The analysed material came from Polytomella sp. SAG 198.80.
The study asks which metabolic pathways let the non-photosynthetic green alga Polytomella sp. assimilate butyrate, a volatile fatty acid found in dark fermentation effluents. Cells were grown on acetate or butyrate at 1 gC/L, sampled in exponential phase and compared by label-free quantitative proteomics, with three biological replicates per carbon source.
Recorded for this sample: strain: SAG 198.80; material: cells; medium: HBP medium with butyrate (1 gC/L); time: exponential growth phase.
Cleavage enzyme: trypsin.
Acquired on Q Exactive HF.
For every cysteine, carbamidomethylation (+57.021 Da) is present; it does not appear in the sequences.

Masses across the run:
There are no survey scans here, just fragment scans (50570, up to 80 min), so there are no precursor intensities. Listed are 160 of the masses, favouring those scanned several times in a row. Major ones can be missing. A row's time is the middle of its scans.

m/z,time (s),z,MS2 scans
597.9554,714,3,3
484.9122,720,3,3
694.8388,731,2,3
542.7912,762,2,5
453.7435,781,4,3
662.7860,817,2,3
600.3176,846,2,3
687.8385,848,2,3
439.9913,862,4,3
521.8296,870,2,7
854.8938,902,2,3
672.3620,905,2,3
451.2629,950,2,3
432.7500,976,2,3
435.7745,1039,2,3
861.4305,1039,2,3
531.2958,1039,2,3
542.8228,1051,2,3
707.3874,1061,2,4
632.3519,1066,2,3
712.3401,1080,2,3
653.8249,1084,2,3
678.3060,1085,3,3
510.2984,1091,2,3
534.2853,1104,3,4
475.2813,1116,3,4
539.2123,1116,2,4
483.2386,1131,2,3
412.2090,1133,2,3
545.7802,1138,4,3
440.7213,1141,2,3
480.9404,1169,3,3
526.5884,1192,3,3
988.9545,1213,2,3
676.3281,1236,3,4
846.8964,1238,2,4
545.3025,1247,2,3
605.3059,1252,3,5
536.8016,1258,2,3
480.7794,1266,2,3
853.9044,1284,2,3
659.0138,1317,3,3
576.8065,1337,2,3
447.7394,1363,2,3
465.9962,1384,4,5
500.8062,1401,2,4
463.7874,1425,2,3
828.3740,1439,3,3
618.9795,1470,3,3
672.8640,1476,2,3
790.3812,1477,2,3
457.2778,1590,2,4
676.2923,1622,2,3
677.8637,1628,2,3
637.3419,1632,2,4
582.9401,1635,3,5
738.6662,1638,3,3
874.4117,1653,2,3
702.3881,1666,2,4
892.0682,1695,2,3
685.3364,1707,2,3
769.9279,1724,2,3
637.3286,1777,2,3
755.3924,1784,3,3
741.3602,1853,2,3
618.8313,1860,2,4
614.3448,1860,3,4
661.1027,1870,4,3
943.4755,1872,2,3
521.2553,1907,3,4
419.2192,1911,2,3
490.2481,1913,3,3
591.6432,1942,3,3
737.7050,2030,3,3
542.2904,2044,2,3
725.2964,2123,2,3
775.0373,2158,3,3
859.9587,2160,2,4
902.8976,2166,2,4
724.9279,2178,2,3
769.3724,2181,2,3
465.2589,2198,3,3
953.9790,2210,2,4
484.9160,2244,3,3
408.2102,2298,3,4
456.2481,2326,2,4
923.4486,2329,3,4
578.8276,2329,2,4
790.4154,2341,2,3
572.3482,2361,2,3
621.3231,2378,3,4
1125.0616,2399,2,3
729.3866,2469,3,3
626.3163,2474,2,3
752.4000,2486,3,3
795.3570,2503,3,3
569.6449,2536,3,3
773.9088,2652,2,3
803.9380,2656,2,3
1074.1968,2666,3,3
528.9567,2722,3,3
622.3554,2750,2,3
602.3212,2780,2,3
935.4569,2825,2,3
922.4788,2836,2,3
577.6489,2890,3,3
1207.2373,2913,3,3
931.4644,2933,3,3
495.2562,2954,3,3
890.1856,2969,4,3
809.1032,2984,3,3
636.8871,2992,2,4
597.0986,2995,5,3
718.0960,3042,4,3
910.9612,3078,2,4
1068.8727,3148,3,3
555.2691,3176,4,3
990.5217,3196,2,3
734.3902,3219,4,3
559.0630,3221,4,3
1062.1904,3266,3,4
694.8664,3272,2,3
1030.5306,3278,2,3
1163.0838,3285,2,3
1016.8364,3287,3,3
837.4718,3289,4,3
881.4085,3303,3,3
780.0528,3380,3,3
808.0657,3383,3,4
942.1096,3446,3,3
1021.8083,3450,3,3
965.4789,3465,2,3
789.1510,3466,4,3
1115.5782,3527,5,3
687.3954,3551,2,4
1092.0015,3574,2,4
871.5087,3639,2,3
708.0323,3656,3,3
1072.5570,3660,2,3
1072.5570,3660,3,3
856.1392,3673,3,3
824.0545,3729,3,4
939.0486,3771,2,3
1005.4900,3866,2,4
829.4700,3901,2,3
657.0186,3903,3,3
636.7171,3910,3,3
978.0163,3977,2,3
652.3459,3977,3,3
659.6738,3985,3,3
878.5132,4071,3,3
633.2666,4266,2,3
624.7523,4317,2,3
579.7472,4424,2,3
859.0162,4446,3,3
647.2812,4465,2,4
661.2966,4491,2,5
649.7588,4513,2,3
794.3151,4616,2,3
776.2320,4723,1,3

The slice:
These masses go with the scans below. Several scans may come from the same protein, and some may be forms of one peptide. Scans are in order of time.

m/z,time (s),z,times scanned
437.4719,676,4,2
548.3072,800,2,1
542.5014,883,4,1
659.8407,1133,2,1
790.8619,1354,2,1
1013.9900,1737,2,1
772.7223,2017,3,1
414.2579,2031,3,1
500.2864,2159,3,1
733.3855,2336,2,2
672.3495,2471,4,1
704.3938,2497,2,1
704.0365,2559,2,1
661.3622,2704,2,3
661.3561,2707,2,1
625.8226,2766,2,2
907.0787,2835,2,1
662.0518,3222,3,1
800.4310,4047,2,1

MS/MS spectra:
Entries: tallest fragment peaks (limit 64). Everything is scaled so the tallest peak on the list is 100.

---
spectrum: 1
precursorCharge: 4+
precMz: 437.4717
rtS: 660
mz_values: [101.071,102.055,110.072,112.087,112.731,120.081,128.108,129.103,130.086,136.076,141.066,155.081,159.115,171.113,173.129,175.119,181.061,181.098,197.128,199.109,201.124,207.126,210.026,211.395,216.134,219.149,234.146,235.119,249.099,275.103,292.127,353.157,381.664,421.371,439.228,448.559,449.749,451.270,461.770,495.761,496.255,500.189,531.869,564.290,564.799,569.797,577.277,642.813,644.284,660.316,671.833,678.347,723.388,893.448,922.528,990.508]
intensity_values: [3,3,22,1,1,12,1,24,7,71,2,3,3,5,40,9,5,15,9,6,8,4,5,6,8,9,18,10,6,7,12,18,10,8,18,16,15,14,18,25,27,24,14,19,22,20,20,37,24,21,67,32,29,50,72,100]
Fragment ions: 234.146 y2, 893.448 y8, 990.508 y9, 495.761 y9++, 564.290 y10++, 671.833 y12++, 292.127 b2, 129.103 y1-H2O, 130.086 y1-NH3, 216.134 y2-H2O, 660.316 y6-H2O, 275.103 b2-NH3, 173.129 int(LS-CO), 201.124 int(LS), 207.126 int(HP-CO), 235.119 int(HP), 353.157 int(SQH), 644.284 int(PSKDDT), 101.071 immonium Q, 110.072 immonium H, 136.076 immonium Y
Putative peptide: YQLSQHPSKDDTISK (90%)
Protein: N-end rule aminoacyl transferase C-terminal domain-containing protein (PPAR00522_LOCUS22072, A0A7S0YXG4, Polytomella parva)

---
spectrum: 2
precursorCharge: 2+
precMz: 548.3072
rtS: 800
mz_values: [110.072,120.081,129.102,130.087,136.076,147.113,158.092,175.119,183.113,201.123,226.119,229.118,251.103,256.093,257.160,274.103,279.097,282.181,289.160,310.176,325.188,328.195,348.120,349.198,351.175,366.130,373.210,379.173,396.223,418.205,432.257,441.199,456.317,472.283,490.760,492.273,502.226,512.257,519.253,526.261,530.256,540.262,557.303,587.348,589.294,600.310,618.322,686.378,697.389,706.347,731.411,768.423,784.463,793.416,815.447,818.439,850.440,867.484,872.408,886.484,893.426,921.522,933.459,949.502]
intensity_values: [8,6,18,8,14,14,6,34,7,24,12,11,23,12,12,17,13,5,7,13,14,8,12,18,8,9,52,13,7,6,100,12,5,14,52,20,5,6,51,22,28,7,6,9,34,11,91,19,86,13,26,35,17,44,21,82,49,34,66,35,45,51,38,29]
Fragment ions: 147.113 y1, 373.210 y3, 472.283 y4, 697.389 y6, 349.198 y6++, 768.423 y7, 867.484 y8, 229.118 b2, 949.502 b9, 129.102 y1-H2O, 130.087 y1-NH3, 310.176 b3-H2O, 201.123 a2, 325.188 int(PQV), 396.223 int(VAPQ)
Putative peptide: EVVAPQVPEK (99%)
Protein: Squalene monooxygenase (PPAR00522_LOCUS14785, A0A7S0YK51, Polytomella parva)

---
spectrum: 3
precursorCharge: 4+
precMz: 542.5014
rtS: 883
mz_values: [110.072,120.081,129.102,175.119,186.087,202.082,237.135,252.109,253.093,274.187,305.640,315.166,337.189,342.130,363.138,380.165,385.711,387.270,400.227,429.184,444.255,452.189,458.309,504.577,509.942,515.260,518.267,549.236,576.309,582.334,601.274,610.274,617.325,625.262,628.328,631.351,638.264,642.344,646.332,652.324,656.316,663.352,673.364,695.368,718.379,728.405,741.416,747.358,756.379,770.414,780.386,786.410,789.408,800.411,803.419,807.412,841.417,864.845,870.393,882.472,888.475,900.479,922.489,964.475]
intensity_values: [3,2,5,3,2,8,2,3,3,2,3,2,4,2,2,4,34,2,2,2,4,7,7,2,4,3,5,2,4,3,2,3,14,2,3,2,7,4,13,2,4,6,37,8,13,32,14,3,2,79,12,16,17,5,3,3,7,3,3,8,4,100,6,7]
Fragment ions: 175.119 y1, 274.187 y2, 387.270 y3, 458.309 y4, 803.419 y7, 900.479 y8, 652.324 y11++, 452.189 b4, 638.264 b5, 882.472 y8-H2O, 625.262 b10-H2O++, 610.274 a5, 342.130 int(PED), 110.072 immonium H
Putative peptide: AQHDWPEDCKPESEAIVR (99%)
Protein: Uncharacterized protein (PPAR00522_LOCUS350, A0A7S0UMB8, Polytomella parva)

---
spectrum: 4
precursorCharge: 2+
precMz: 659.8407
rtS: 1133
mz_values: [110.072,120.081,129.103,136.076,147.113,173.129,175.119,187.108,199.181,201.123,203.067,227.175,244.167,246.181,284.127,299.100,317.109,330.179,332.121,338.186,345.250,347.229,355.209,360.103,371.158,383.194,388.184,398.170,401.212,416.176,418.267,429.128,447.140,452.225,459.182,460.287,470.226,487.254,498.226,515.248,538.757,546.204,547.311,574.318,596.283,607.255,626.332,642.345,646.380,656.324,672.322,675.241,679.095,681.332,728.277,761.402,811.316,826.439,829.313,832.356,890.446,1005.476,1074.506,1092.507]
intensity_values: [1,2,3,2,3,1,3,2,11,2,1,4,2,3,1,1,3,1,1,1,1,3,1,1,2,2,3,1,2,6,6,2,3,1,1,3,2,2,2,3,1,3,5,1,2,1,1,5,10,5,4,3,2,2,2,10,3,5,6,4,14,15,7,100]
Fragment ions: 147.113 y1, 246.181 y2, 347.229 y3, 418.267 y4, 547.311 y5, 646.380 y6, 761.402 y7, 890.446 y8, 1005.476 y9, 1092.507 y10, 227.175 b2, 129.103 y1-H2O, 199.181 a2, 173.129 int(LS-CO), 201.123 int(LS), 203.067 int(SD), 360.103 int(DED)
Putative peptide: ILSDEDVEATVK (99%)
Protein: Proteasome subunit alpha type (PPAR00522_LOCUS1195, A0A7S0Y9V0, Polytomella parva)

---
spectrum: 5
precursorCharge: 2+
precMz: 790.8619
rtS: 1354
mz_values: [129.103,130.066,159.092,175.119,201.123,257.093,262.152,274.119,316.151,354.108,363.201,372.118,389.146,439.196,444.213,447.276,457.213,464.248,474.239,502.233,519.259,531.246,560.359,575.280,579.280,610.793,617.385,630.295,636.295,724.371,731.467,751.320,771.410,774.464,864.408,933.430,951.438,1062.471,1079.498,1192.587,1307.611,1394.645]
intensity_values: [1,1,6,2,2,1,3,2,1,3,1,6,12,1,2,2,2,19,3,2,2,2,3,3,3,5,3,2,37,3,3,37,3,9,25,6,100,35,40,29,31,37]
Fragment ions: 175.119 y1, 363.201 y3, 464.248 y4, 579.280 y5, 636.295 y6, 751.320 y7, 864.408 y8, 951.438 y9, 1079.498 y10, 1192.587 y11, 1307.611 y12, 1394.645 y13, 274.119 b2, 389.146 b3, 502.233 b4, 630.295 b5, 933.430 y9-H2O, 1062.471 y10-NH3, 531.246 y10-H2O++, 474.239 a4, 201.123 int(SI), 316.151 int(SDL), 444.213 int(SDLQ), 159.092 immonium W
Putative peptide: WSDLQSIDGDTSTR (99%)
Protein: Radial spoke head protein 9 homolog (PPAR00522_LOCUS14047, A0A7S0V3D7, Polytomella parva)

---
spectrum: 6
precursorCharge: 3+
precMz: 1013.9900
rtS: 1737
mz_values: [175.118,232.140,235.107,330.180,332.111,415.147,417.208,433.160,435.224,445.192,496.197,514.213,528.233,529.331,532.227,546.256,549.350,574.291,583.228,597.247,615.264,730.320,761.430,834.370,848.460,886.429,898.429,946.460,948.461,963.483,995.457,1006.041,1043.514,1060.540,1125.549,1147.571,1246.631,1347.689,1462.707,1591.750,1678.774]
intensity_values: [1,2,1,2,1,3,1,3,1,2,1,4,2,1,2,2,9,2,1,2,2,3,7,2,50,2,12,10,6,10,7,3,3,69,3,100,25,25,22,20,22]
Fragment ions: no assignments
Putative peptide: not identified

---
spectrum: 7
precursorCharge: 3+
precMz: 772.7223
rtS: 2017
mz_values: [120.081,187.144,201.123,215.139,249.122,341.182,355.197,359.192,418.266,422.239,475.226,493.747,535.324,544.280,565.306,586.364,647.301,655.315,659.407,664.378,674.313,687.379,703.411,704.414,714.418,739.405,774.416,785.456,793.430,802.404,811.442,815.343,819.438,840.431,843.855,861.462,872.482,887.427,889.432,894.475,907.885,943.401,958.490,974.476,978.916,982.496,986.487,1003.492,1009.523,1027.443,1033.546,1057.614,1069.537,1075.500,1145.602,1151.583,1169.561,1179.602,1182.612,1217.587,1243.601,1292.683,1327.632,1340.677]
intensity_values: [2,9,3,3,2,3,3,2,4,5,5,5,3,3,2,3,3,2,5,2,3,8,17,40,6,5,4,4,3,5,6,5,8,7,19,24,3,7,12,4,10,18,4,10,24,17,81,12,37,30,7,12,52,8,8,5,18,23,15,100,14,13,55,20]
Fragment ions: 475.226 y5, 687.379 y7, 802.404 y8, 889.432 y9, 986.487 y10, 493.747 y10++, 544.280 b6, 840.431 b10, 1003.492 b11, 1217.587 b13
Putative peptide: AATSGRPGAAYVDIPSDVLGADGR (90%)
Protein: 2-hydroxyacyl-CoA lyase (PPAR00522_LOCUS4800, A0A7S0UUS4, Polytomella parva)

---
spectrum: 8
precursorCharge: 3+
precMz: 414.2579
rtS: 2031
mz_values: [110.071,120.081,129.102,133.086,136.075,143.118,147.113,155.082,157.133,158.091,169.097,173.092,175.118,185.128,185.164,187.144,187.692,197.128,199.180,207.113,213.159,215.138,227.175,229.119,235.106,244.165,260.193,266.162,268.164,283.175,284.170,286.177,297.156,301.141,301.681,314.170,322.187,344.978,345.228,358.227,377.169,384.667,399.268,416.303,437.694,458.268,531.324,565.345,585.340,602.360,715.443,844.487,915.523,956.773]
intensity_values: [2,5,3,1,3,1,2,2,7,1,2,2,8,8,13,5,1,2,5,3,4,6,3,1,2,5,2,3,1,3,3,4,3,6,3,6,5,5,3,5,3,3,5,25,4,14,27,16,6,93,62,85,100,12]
Fragment ions: 175.118 y1, 531.324 y4, 602.360 y5, 301.681 y5++, 715.443 y6, 358.227 y6++, 844.487 y7, 915.523 y8, 458.268 y8++, 213.159 b2, 158.091 y1-NH3, 399.268 y3-NH3, 185.164 a2, 157.133 int(LA-CO), 185.128 int(LA), 199.180 int(IL-CO), 227.175 int(IL), 314.170 int(LAE)
Putative peptide: VILAEIADKIR (99%)
Protein: 2-hydroxyacyl-CoA lyase (PPAR00522_LOCUS4800, A0A7S0UUS4, Polytomella parva)

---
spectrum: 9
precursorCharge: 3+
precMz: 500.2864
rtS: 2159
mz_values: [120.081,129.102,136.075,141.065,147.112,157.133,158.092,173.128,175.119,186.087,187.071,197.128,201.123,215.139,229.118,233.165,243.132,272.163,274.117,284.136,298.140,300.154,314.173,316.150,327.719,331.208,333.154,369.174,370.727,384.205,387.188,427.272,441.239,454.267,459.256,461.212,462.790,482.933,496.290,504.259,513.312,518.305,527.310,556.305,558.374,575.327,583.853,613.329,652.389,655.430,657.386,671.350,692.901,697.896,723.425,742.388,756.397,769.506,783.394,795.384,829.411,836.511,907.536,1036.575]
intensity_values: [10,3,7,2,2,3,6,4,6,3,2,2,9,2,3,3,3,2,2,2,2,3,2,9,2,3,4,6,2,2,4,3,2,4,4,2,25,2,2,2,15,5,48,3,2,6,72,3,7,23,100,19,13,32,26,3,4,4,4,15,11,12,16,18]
Fragment ions: 175.119 y1, 513.312 y5, 370.727 y7++, 427.272 y8++, 462.790 y9++, 527.310 y10++, 583.853 y11++, 657.386 y12++, 692.901 y13++, 186.087 b2, 333.154 b3, 496.290 y5-NH3, 652.389 y6-NH3, 723.425 y7-NH3, 836.511 y8-NH3, 907.536 y9-NH3, 518.305 y10-H2O++, 158.092 a2, 215.139 int(LE-CO), 243.132 int(LE), 314.173 int(LEA), 120.081 immonium F
Putative peptide: NAFLEAIARPGALR (99%)
Protein: Squalene monooxygenase (PPAR00522_LOCUS14785, A0A7S0YK51, Polytomella parva)

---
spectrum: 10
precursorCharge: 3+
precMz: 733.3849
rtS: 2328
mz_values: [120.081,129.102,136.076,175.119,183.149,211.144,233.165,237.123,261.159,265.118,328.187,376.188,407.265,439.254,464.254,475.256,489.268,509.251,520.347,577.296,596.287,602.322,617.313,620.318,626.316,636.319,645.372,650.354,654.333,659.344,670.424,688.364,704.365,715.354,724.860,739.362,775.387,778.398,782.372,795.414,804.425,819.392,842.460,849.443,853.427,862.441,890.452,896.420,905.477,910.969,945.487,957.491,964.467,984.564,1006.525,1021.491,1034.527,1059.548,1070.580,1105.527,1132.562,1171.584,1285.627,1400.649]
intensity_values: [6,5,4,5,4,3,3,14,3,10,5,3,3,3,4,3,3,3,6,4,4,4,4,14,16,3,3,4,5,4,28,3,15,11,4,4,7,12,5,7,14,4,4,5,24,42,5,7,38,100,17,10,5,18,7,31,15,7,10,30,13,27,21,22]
Fragment ions: 175.119 y1, 620.318 y6, 905.477 y9, 1034.527 y10, 1171.584 y11, 1285.627 y12, 1400.649 y13, 862.441 y16++, 910.969 y17++, 265.118 b2, 475.256 b4, 509.251 y10-NH3++, 577.296 y11-H2O++, 853.427 y16-H2O++, 724.860 b13-NH3++, 237.123 a2, 183.149 int(LP-CO), 211.144 int(LP), 439.254 int(PIID), 650.354 int(PPIIDN), 136.076 immonium Y
Putative peptide: TYLPPIIDNHETAITMAAAR (90%)
Protein: FAE domain-containing protein (PPAR00522_LOCUS4824, A0A7S0USZ2, Polytomella parva)

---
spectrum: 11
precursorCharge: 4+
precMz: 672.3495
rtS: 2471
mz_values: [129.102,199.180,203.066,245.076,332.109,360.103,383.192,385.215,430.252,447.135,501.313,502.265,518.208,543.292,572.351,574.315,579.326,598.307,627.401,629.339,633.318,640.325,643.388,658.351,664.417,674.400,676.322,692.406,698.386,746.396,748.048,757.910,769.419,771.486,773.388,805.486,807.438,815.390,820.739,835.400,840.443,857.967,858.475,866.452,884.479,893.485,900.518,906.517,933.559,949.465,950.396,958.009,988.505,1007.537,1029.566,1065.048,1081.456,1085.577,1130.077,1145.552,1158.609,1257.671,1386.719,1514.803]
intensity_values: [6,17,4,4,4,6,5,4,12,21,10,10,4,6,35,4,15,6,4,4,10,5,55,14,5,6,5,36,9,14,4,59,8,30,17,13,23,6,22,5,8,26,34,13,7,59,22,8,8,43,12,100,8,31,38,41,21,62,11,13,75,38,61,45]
Fragment ions: 501.313 y5, 572.351 y6, 643.388 y7, 771.486 y8, 900.518 y9, 1029.566 y10, 1158.609 y11, 1257.671 y12, 629.339 y12++, 1386.719 y13, 1514.803 y14, 757.910 y14++, 807.438 y15++, 857.967 y16++, 893.485 y17++, 958.009 y18++, 1007.537 y19++, 1065.048 y20++, 820.739 y23+++, 884.479 y17-H2O++, 199.180 a2, 203.066 int(SD), 245.076 int(DE), 332.109 int(SDE), 360.103 int(DED), 447.135 int(SDED), 858.475 y16++ isotope
Putative peptide: ILSDEDVEATVKEVEEEKAAAALAR (99%)
Protein: Proteasome subunit alpha type (PPAR00522_LOCUS1195, A0A7S0Y9V0, Polytomella parva)

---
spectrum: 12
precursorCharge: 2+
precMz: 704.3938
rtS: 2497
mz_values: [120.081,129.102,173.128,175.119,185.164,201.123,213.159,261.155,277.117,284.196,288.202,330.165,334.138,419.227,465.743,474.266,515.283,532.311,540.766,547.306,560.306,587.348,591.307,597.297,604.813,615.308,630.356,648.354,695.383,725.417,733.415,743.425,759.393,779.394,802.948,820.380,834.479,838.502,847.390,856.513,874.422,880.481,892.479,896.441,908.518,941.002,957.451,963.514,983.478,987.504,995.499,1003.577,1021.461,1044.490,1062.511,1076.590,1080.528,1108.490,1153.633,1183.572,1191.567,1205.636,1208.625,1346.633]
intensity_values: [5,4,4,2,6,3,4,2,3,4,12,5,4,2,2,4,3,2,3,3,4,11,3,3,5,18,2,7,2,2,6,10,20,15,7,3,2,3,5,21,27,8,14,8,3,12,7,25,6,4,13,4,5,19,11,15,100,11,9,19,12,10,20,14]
Fragment ions: 547.306 y5, 648.354 y6, 779.394 y7, 892.479 y8, 963.514 y9, 1076.590 y10, 1205.636 y11, 201.123 b2, 330.165 b3, 129.102 y1-H2O, 173.128 a2
Putative peptide: SIEIAIMTTEGLK as its M+2 isotope (90%)
Protein: Proteasome subunit alpha type (PPAR00522_LOCUS1195, A0A7S0Y9V0, Polytomella parva)

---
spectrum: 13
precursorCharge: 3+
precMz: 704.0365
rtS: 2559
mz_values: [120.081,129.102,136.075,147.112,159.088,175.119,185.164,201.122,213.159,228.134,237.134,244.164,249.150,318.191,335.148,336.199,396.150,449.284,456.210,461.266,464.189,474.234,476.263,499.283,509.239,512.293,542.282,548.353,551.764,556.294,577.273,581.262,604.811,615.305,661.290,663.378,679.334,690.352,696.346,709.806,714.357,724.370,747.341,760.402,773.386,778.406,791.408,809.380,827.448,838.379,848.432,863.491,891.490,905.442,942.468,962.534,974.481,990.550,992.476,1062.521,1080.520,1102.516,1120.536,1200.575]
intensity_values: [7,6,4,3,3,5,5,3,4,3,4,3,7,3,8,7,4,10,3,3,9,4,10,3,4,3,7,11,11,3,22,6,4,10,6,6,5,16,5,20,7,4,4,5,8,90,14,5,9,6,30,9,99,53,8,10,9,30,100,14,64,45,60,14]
Fragment ions: 175.119 y1, 335.148 y2, 464.189 y3, 577.273 y4, 690.352 y5, 791.408 y6, 848.432 y7, 905.442 y8, 992.476 y9, 1120.536 y10, 237.134 b2, 336.199 b3, 449.284 b4, 548.353 b5, 663.378 b6, 778.406 b7, 891.490 b8, 990.550 b9, 773.386 y6-H2O, 1102.516 y10-H2O, 551.764 y10-H2O++, 318.191 b3-H2O, 760.402 b7-H2O, 863.491 a8, 185.164 int(VI-CO), 213.159 int(VI), 228.134 int(VQ)
Putative peptide: HVVIVDDLVQSGGTLIECR (99%)
Protein: ribose-phosphate diphosphokinase (PPAR00522_LOCUS17042, A0A7S0YMS6, Polytomella parva)

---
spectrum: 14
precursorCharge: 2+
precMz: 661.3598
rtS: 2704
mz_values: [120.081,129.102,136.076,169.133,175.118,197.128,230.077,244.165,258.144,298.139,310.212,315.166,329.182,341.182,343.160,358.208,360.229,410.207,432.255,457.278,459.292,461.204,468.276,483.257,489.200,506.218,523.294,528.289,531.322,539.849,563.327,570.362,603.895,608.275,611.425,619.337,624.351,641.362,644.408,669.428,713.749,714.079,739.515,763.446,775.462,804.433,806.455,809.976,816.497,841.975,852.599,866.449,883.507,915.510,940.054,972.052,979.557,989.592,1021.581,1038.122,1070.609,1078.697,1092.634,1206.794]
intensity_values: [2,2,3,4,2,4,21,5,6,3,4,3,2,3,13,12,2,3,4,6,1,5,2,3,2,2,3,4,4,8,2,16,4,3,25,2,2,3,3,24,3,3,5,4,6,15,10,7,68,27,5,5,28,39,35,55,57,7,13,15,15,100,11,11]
Fragment ions: 244.165 y2, 358.208 y3, 457.278 y4, 570.362 y5, 669.428 y6, 816.497 y7, 979.557 y8, 1092.634 y9, 230.077 b2, 343.160 b3, 129.102 y1-H2O, 341.182 y3-NH3, 489.200 b4-NH3, 315.166 a3, 360.229 int(FVL), 410.207 int(YFV), 523.294 int(LYFV), 120.081 immonium F, 136.076 immonium Y
Putative peptide: DNLYFVLVNPK (99%)
Protein: Homoserine kinase (PPAR00522_LOCUS14099, A0A7S0V4A6, Polytomella parva)

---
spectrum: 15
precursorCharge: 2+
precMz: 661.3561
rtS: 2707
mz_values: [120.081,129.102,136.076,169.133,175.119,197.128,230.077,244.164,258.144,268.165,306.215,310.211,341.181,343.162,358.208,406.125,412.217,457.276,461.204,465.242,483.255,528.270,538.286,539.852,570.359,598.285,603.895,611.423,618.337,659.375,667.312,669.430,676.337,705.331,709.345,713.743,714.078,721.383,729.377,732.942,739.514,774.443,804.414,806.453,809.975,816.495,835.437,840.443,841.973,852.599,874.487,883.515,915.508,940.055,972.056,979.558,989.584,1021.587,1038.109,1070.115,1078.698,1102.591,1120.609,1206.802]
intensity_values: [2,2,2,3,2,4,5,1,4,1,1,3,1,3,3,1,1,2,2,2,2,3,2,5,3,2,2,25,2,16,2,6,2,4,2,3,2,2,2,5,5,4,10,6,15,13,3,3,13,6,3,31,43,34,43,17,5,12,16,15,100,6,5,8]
Same precursor as scan 14 and at about the same time. The peaks in common include scan 14's b3, y2, y3, y4, y5, y6, y7 and y8.
Fragment ions: 244.164 y2, 358.208 y3, 457.276 y4, 570.359 y5, 669.430 y6, 816.495 y7, 979.558 y8, 230.077 b2, 343.162 b3, 129.102 y1-H2O, 341.181 y3-NH3, 120.081 immonium F, 136.076 immonium Y
Putative peptide: DNLYFVLVNPK (90%)
Protein: Homoserine kinase (PPAR00522_LOCUS14099, A0A7S0V4A6, Polytomella parva)

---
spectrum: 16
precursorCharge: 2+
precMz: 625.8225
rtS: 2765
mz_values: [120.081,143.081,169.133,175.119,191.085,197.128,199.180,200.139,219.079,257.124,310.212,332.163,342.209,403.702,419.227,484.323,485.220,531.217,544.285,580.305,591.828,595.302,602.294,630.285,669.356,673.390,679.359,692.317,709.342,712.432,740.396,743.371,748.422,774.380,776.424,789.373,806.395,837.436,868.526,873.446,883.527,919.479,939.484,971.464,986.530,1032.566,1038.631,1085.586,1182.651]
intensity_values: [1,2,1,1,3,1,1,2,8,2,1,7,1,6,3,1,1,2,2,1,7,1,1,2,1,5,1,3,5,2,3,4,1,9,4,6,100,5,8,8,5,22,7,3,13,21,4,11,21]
Fragment ions: 175.119 y1, 595.302 y4, 709.342 y5, 806.395 y6, 403.702 y6++, 919.479 y7, 1032.566 y8, 219.079 b2, 332.163 b3, 692.317 y5-NH3, 789.373 y6-NH3, 191.085 a2, 485.220 int(LPNC), 120.081 immonium F
Putative peptide: SMLLPNCLFR (99%)
Protein: FAE domain-containing protein (PPAR00522_LOCUS4824, A0A7S0USZ2, Polytomella parva)

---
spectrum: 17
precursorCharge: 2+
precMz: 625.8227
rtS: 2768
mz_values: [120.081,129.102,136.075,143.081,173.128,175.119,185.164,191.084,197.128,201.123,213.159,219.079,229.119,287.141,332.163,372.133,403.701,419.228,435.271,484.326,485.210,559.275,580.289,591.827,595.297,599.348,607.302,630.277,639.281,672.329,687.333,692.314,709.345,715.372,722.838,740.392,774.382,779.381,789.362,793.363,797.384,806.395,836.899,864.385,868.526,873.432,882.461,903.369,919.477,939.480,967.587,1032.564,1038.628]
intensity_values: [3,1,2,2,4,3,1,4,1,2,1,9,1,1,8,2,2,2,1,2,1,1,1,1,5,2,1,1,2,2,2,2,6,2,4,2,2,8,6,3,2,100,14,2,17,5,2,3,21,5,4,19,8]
The same precursor as scan 16 and at about the same time. The peaks in common include scan 16's b3, y1, y4, y5, y6, y6++, y7 and y8.
Fragment ions: 175.119 y1, 435.271 y3, 595.297 y4, 709.345 y5, 806.395 y6, 403.701 y6++, 919.477 y7, 1032.564 y8, 219.079 b2, 332.163 b3, 692.314 y5-NH3, 789.362 y6-NH3, 191.084 a2, 372.133 int(PNC), 120.081 immonium F
Putative peptide: SMLLPNCLFR (99%)
Protein: FAE domain-containing protein (PPAR00522_LOCUS4824, A0A7S0USZ2, Polytomella parva)

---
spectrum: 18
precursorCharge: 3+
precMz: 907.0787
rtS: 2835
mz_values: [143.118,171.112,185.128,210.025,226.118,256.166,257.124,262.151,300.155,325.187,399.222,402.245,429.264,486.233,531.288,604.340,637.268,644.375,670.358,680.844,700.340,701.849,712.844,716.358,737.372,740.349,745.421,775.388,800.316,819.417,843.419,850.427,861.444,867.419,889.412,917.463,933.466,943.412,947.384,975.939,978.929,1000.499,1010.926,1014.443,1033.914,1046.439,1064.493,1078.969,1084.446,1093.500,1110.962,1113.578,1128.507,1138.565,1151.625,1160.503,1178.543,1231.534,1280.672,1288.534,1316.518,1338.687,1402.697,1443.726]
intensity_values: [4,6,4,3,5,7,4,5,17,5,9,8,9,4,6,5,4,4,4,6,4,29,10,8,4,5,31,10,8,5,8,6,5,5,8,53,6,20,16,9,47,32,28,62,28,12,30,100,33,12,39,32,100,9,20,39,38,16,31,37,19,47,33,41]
Fragment ions: 262.151 y2, 637.268 y5, 800.316 y6, 947.384 y7, 1084.446 y8, 1231.534 y9, 1033.914 y16++, 185.128 b2, 256.166 b3
Putative peptide: AIAAPLNPSYTEEEFHFYMEDSR as its M+2 isotope (85%)
Protein: 2-hydroxyacyl-CoA lyase (PPAR00522_LOCUS4800, A0A7S0UUS4, Polytomella parva)

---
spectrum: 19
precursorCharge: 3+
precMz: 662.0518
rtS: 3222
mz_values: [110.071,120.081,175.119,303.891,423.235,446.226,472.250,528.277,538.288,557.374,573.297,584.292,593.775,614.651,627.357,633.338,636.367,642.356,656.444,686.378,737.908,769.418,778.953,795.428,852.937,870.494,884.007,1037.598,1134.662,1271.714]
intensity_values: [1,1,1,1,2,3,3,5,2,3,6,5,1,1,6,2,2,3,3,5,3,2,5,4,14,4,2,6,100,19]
Fragment ions: 175.119 y1, 557.374 y5, 656.444 y6, 1037.598 y9, 1134.662 y10, 1271.714 y11, 636.367 y11++, 778.953 y14++, 627.357 y11-H2O++, 884.007 y16-NH3++, 423.235 int(SVVH), 110.071 immonium H, 120.081 immonium F
Putative peptide: LSQVSVVHPSFFVGVLLR (90%)
Protein: Squalene monooxygenase (PPAR00522_LOCUS14785, A0A7S0YK51, Polytomella parva)

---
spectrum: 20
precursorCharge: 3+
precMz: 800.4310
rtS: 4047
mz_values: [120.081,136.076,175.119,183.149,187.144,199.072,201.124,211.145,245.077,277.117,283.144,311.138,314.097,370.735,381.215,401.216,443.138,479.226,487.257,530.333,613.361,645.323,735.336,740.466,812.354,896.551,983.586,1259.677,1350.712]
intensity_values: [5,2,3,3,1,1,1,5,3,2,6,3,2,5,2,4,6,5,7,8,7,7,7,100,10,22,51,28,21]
Fragment ions: 175.119 y1, 530.333 y4, 740.466 y6, 370.735 y6++, 896.551 y8, 983.586 y9, 1259.677 y11, 311.138 b2, 283.144 a2, 183.149 int(LP-CO), 211.145 int(LP), 277.117 int(FE), 487.257 int(PLFE), 120.081 immonium F, 136.076 immonium Y
Putative peptide: FYFGDSVLPLFESGVPLLLER as its M+1 isotope (90%)
Protein: ribose-phosphate diphosphokinase (PPAR00522_LOCUS17042, A0A7S0YMS6, Polytomella parva)

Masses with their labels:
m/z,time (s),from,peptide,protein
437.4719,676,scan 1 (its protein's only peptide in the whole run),YQLSQHPSKDDTISK,N-end rule aminoacyl transferase C-terminal domain-containing protein (A0A7S0YXG4) (rests on one peptide)
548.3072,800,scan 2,EVVAPQVPEK,Squalene monooxygenase (A0A7S0YK51)
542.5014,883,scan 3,AQHDWPEDCKPESEAIVR,Uncharacterized protein (A0A7S0UMB8)
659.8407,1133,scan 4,ILSDEDVEATVK,Proteasome subunit alpha type (A0A7S0Y9V0)
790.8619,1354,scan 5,WSDLQSIDGDTSTR,Radial spoke head protein 9 homolog (A0A7S0V3D7)
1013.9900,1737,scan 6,no label,-
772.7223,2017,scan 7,AATSGRPGAAYVDIPSDVLGADGR,2-hydroxyacyl-CoA lyase (A0A7S0UUS4)
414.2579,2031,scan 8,VILAEIADKIR,2-hydroxyacyl-CoA lyase (A0A7S0UUS4)
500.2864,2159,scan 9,NAFLEAIARPGALR,Squalene monooxygenase (A0A7S0YK51)
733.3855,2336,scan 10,TYLPPIIDNHETAITMAAAR,FAE domain-containing protein (A0A7S0USZ2)
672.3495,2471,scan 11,ILSDEDVEATVKEVEEEKAAAALAR,Proteasome subunit alpha type (A0A7S0Y9V0)
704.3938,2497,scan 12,SIEIAIMTTEGLK as its M+2 isotope,Proteasome subunit alpha type (A0A7S0Y9V0)
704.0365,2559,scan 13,HVVIVDDLVQSGGTLIECR,ribose-phosphate diphosphokinase (A0A7S0YMS6)
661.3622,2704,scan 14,DNLYFVLVNPK,Homoserine kinase (A0A7S0V4A6)
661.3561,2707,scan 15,DNLYFVLVNPK,Homoserine kinase (A0A7S0V4A6)
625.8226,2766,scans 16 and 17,SMLLPNCLFR,FAE domain-containing protein (A0A7S0USZ2)
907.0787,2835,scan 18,AIAAPLNPSYTEEEFHFYMEDSR as its M+2 isotope,2-hydroxyacyl-CoA lyase (A0A7S0UUS4)
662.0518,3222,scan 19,LSQVSVVHPSFFVGVLLR,Squalene monooxygenase (A0A7S0YK51)
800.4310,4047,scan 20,FYFGDSVLPLFESGVPLLLER as its M+1 isotope,ribose-phosphate diphosphokinase (A0A7S0YMS6)

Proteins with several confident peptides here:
- Scans 2, 9 and 19: 3 peptides of Squalene monooxygenase (PPAR00522_LOCUS14785, A0A7S0YK51, Polytomella parva). These scans cover residues 208-225, 276-285 and 290-303 of its 515 residues.
- Scans 4, 11 and 12: 3 peptides of Proteasome subunit alpha type (PPAR00522_LOCUS1195, A0A7S0Y9V0, Polytomella parva). These scans cover residues 204-241 of its 249 residues.
- Scans 7, 8 and 18: 3 peptides of 2-hydroxyacyl-CoA lyase (PPAR00522_LOCUS4800, A0A7S0UUS4, Polytomella parva). These scans cover residues 78-100, 715-738 and 889-899 of its 1162 residues.
- Scans 10, 16 and 17: 2 peptides of FAE domain-containing protein (PPAR00522_LOCUS4824, A0A7S0USZ2, Polytomella parva). These scans cover residues 160-179 and 285-294 of its 300 residues.
- Scans 13 and 20: 2 peptides of ribose-phosphate diphosphokinase (PPAR00522_LOCUS17042, A0A7S0YMS6, Polytomella parva). These scans cover residues 178-198 and 257-275 of its 354 residues.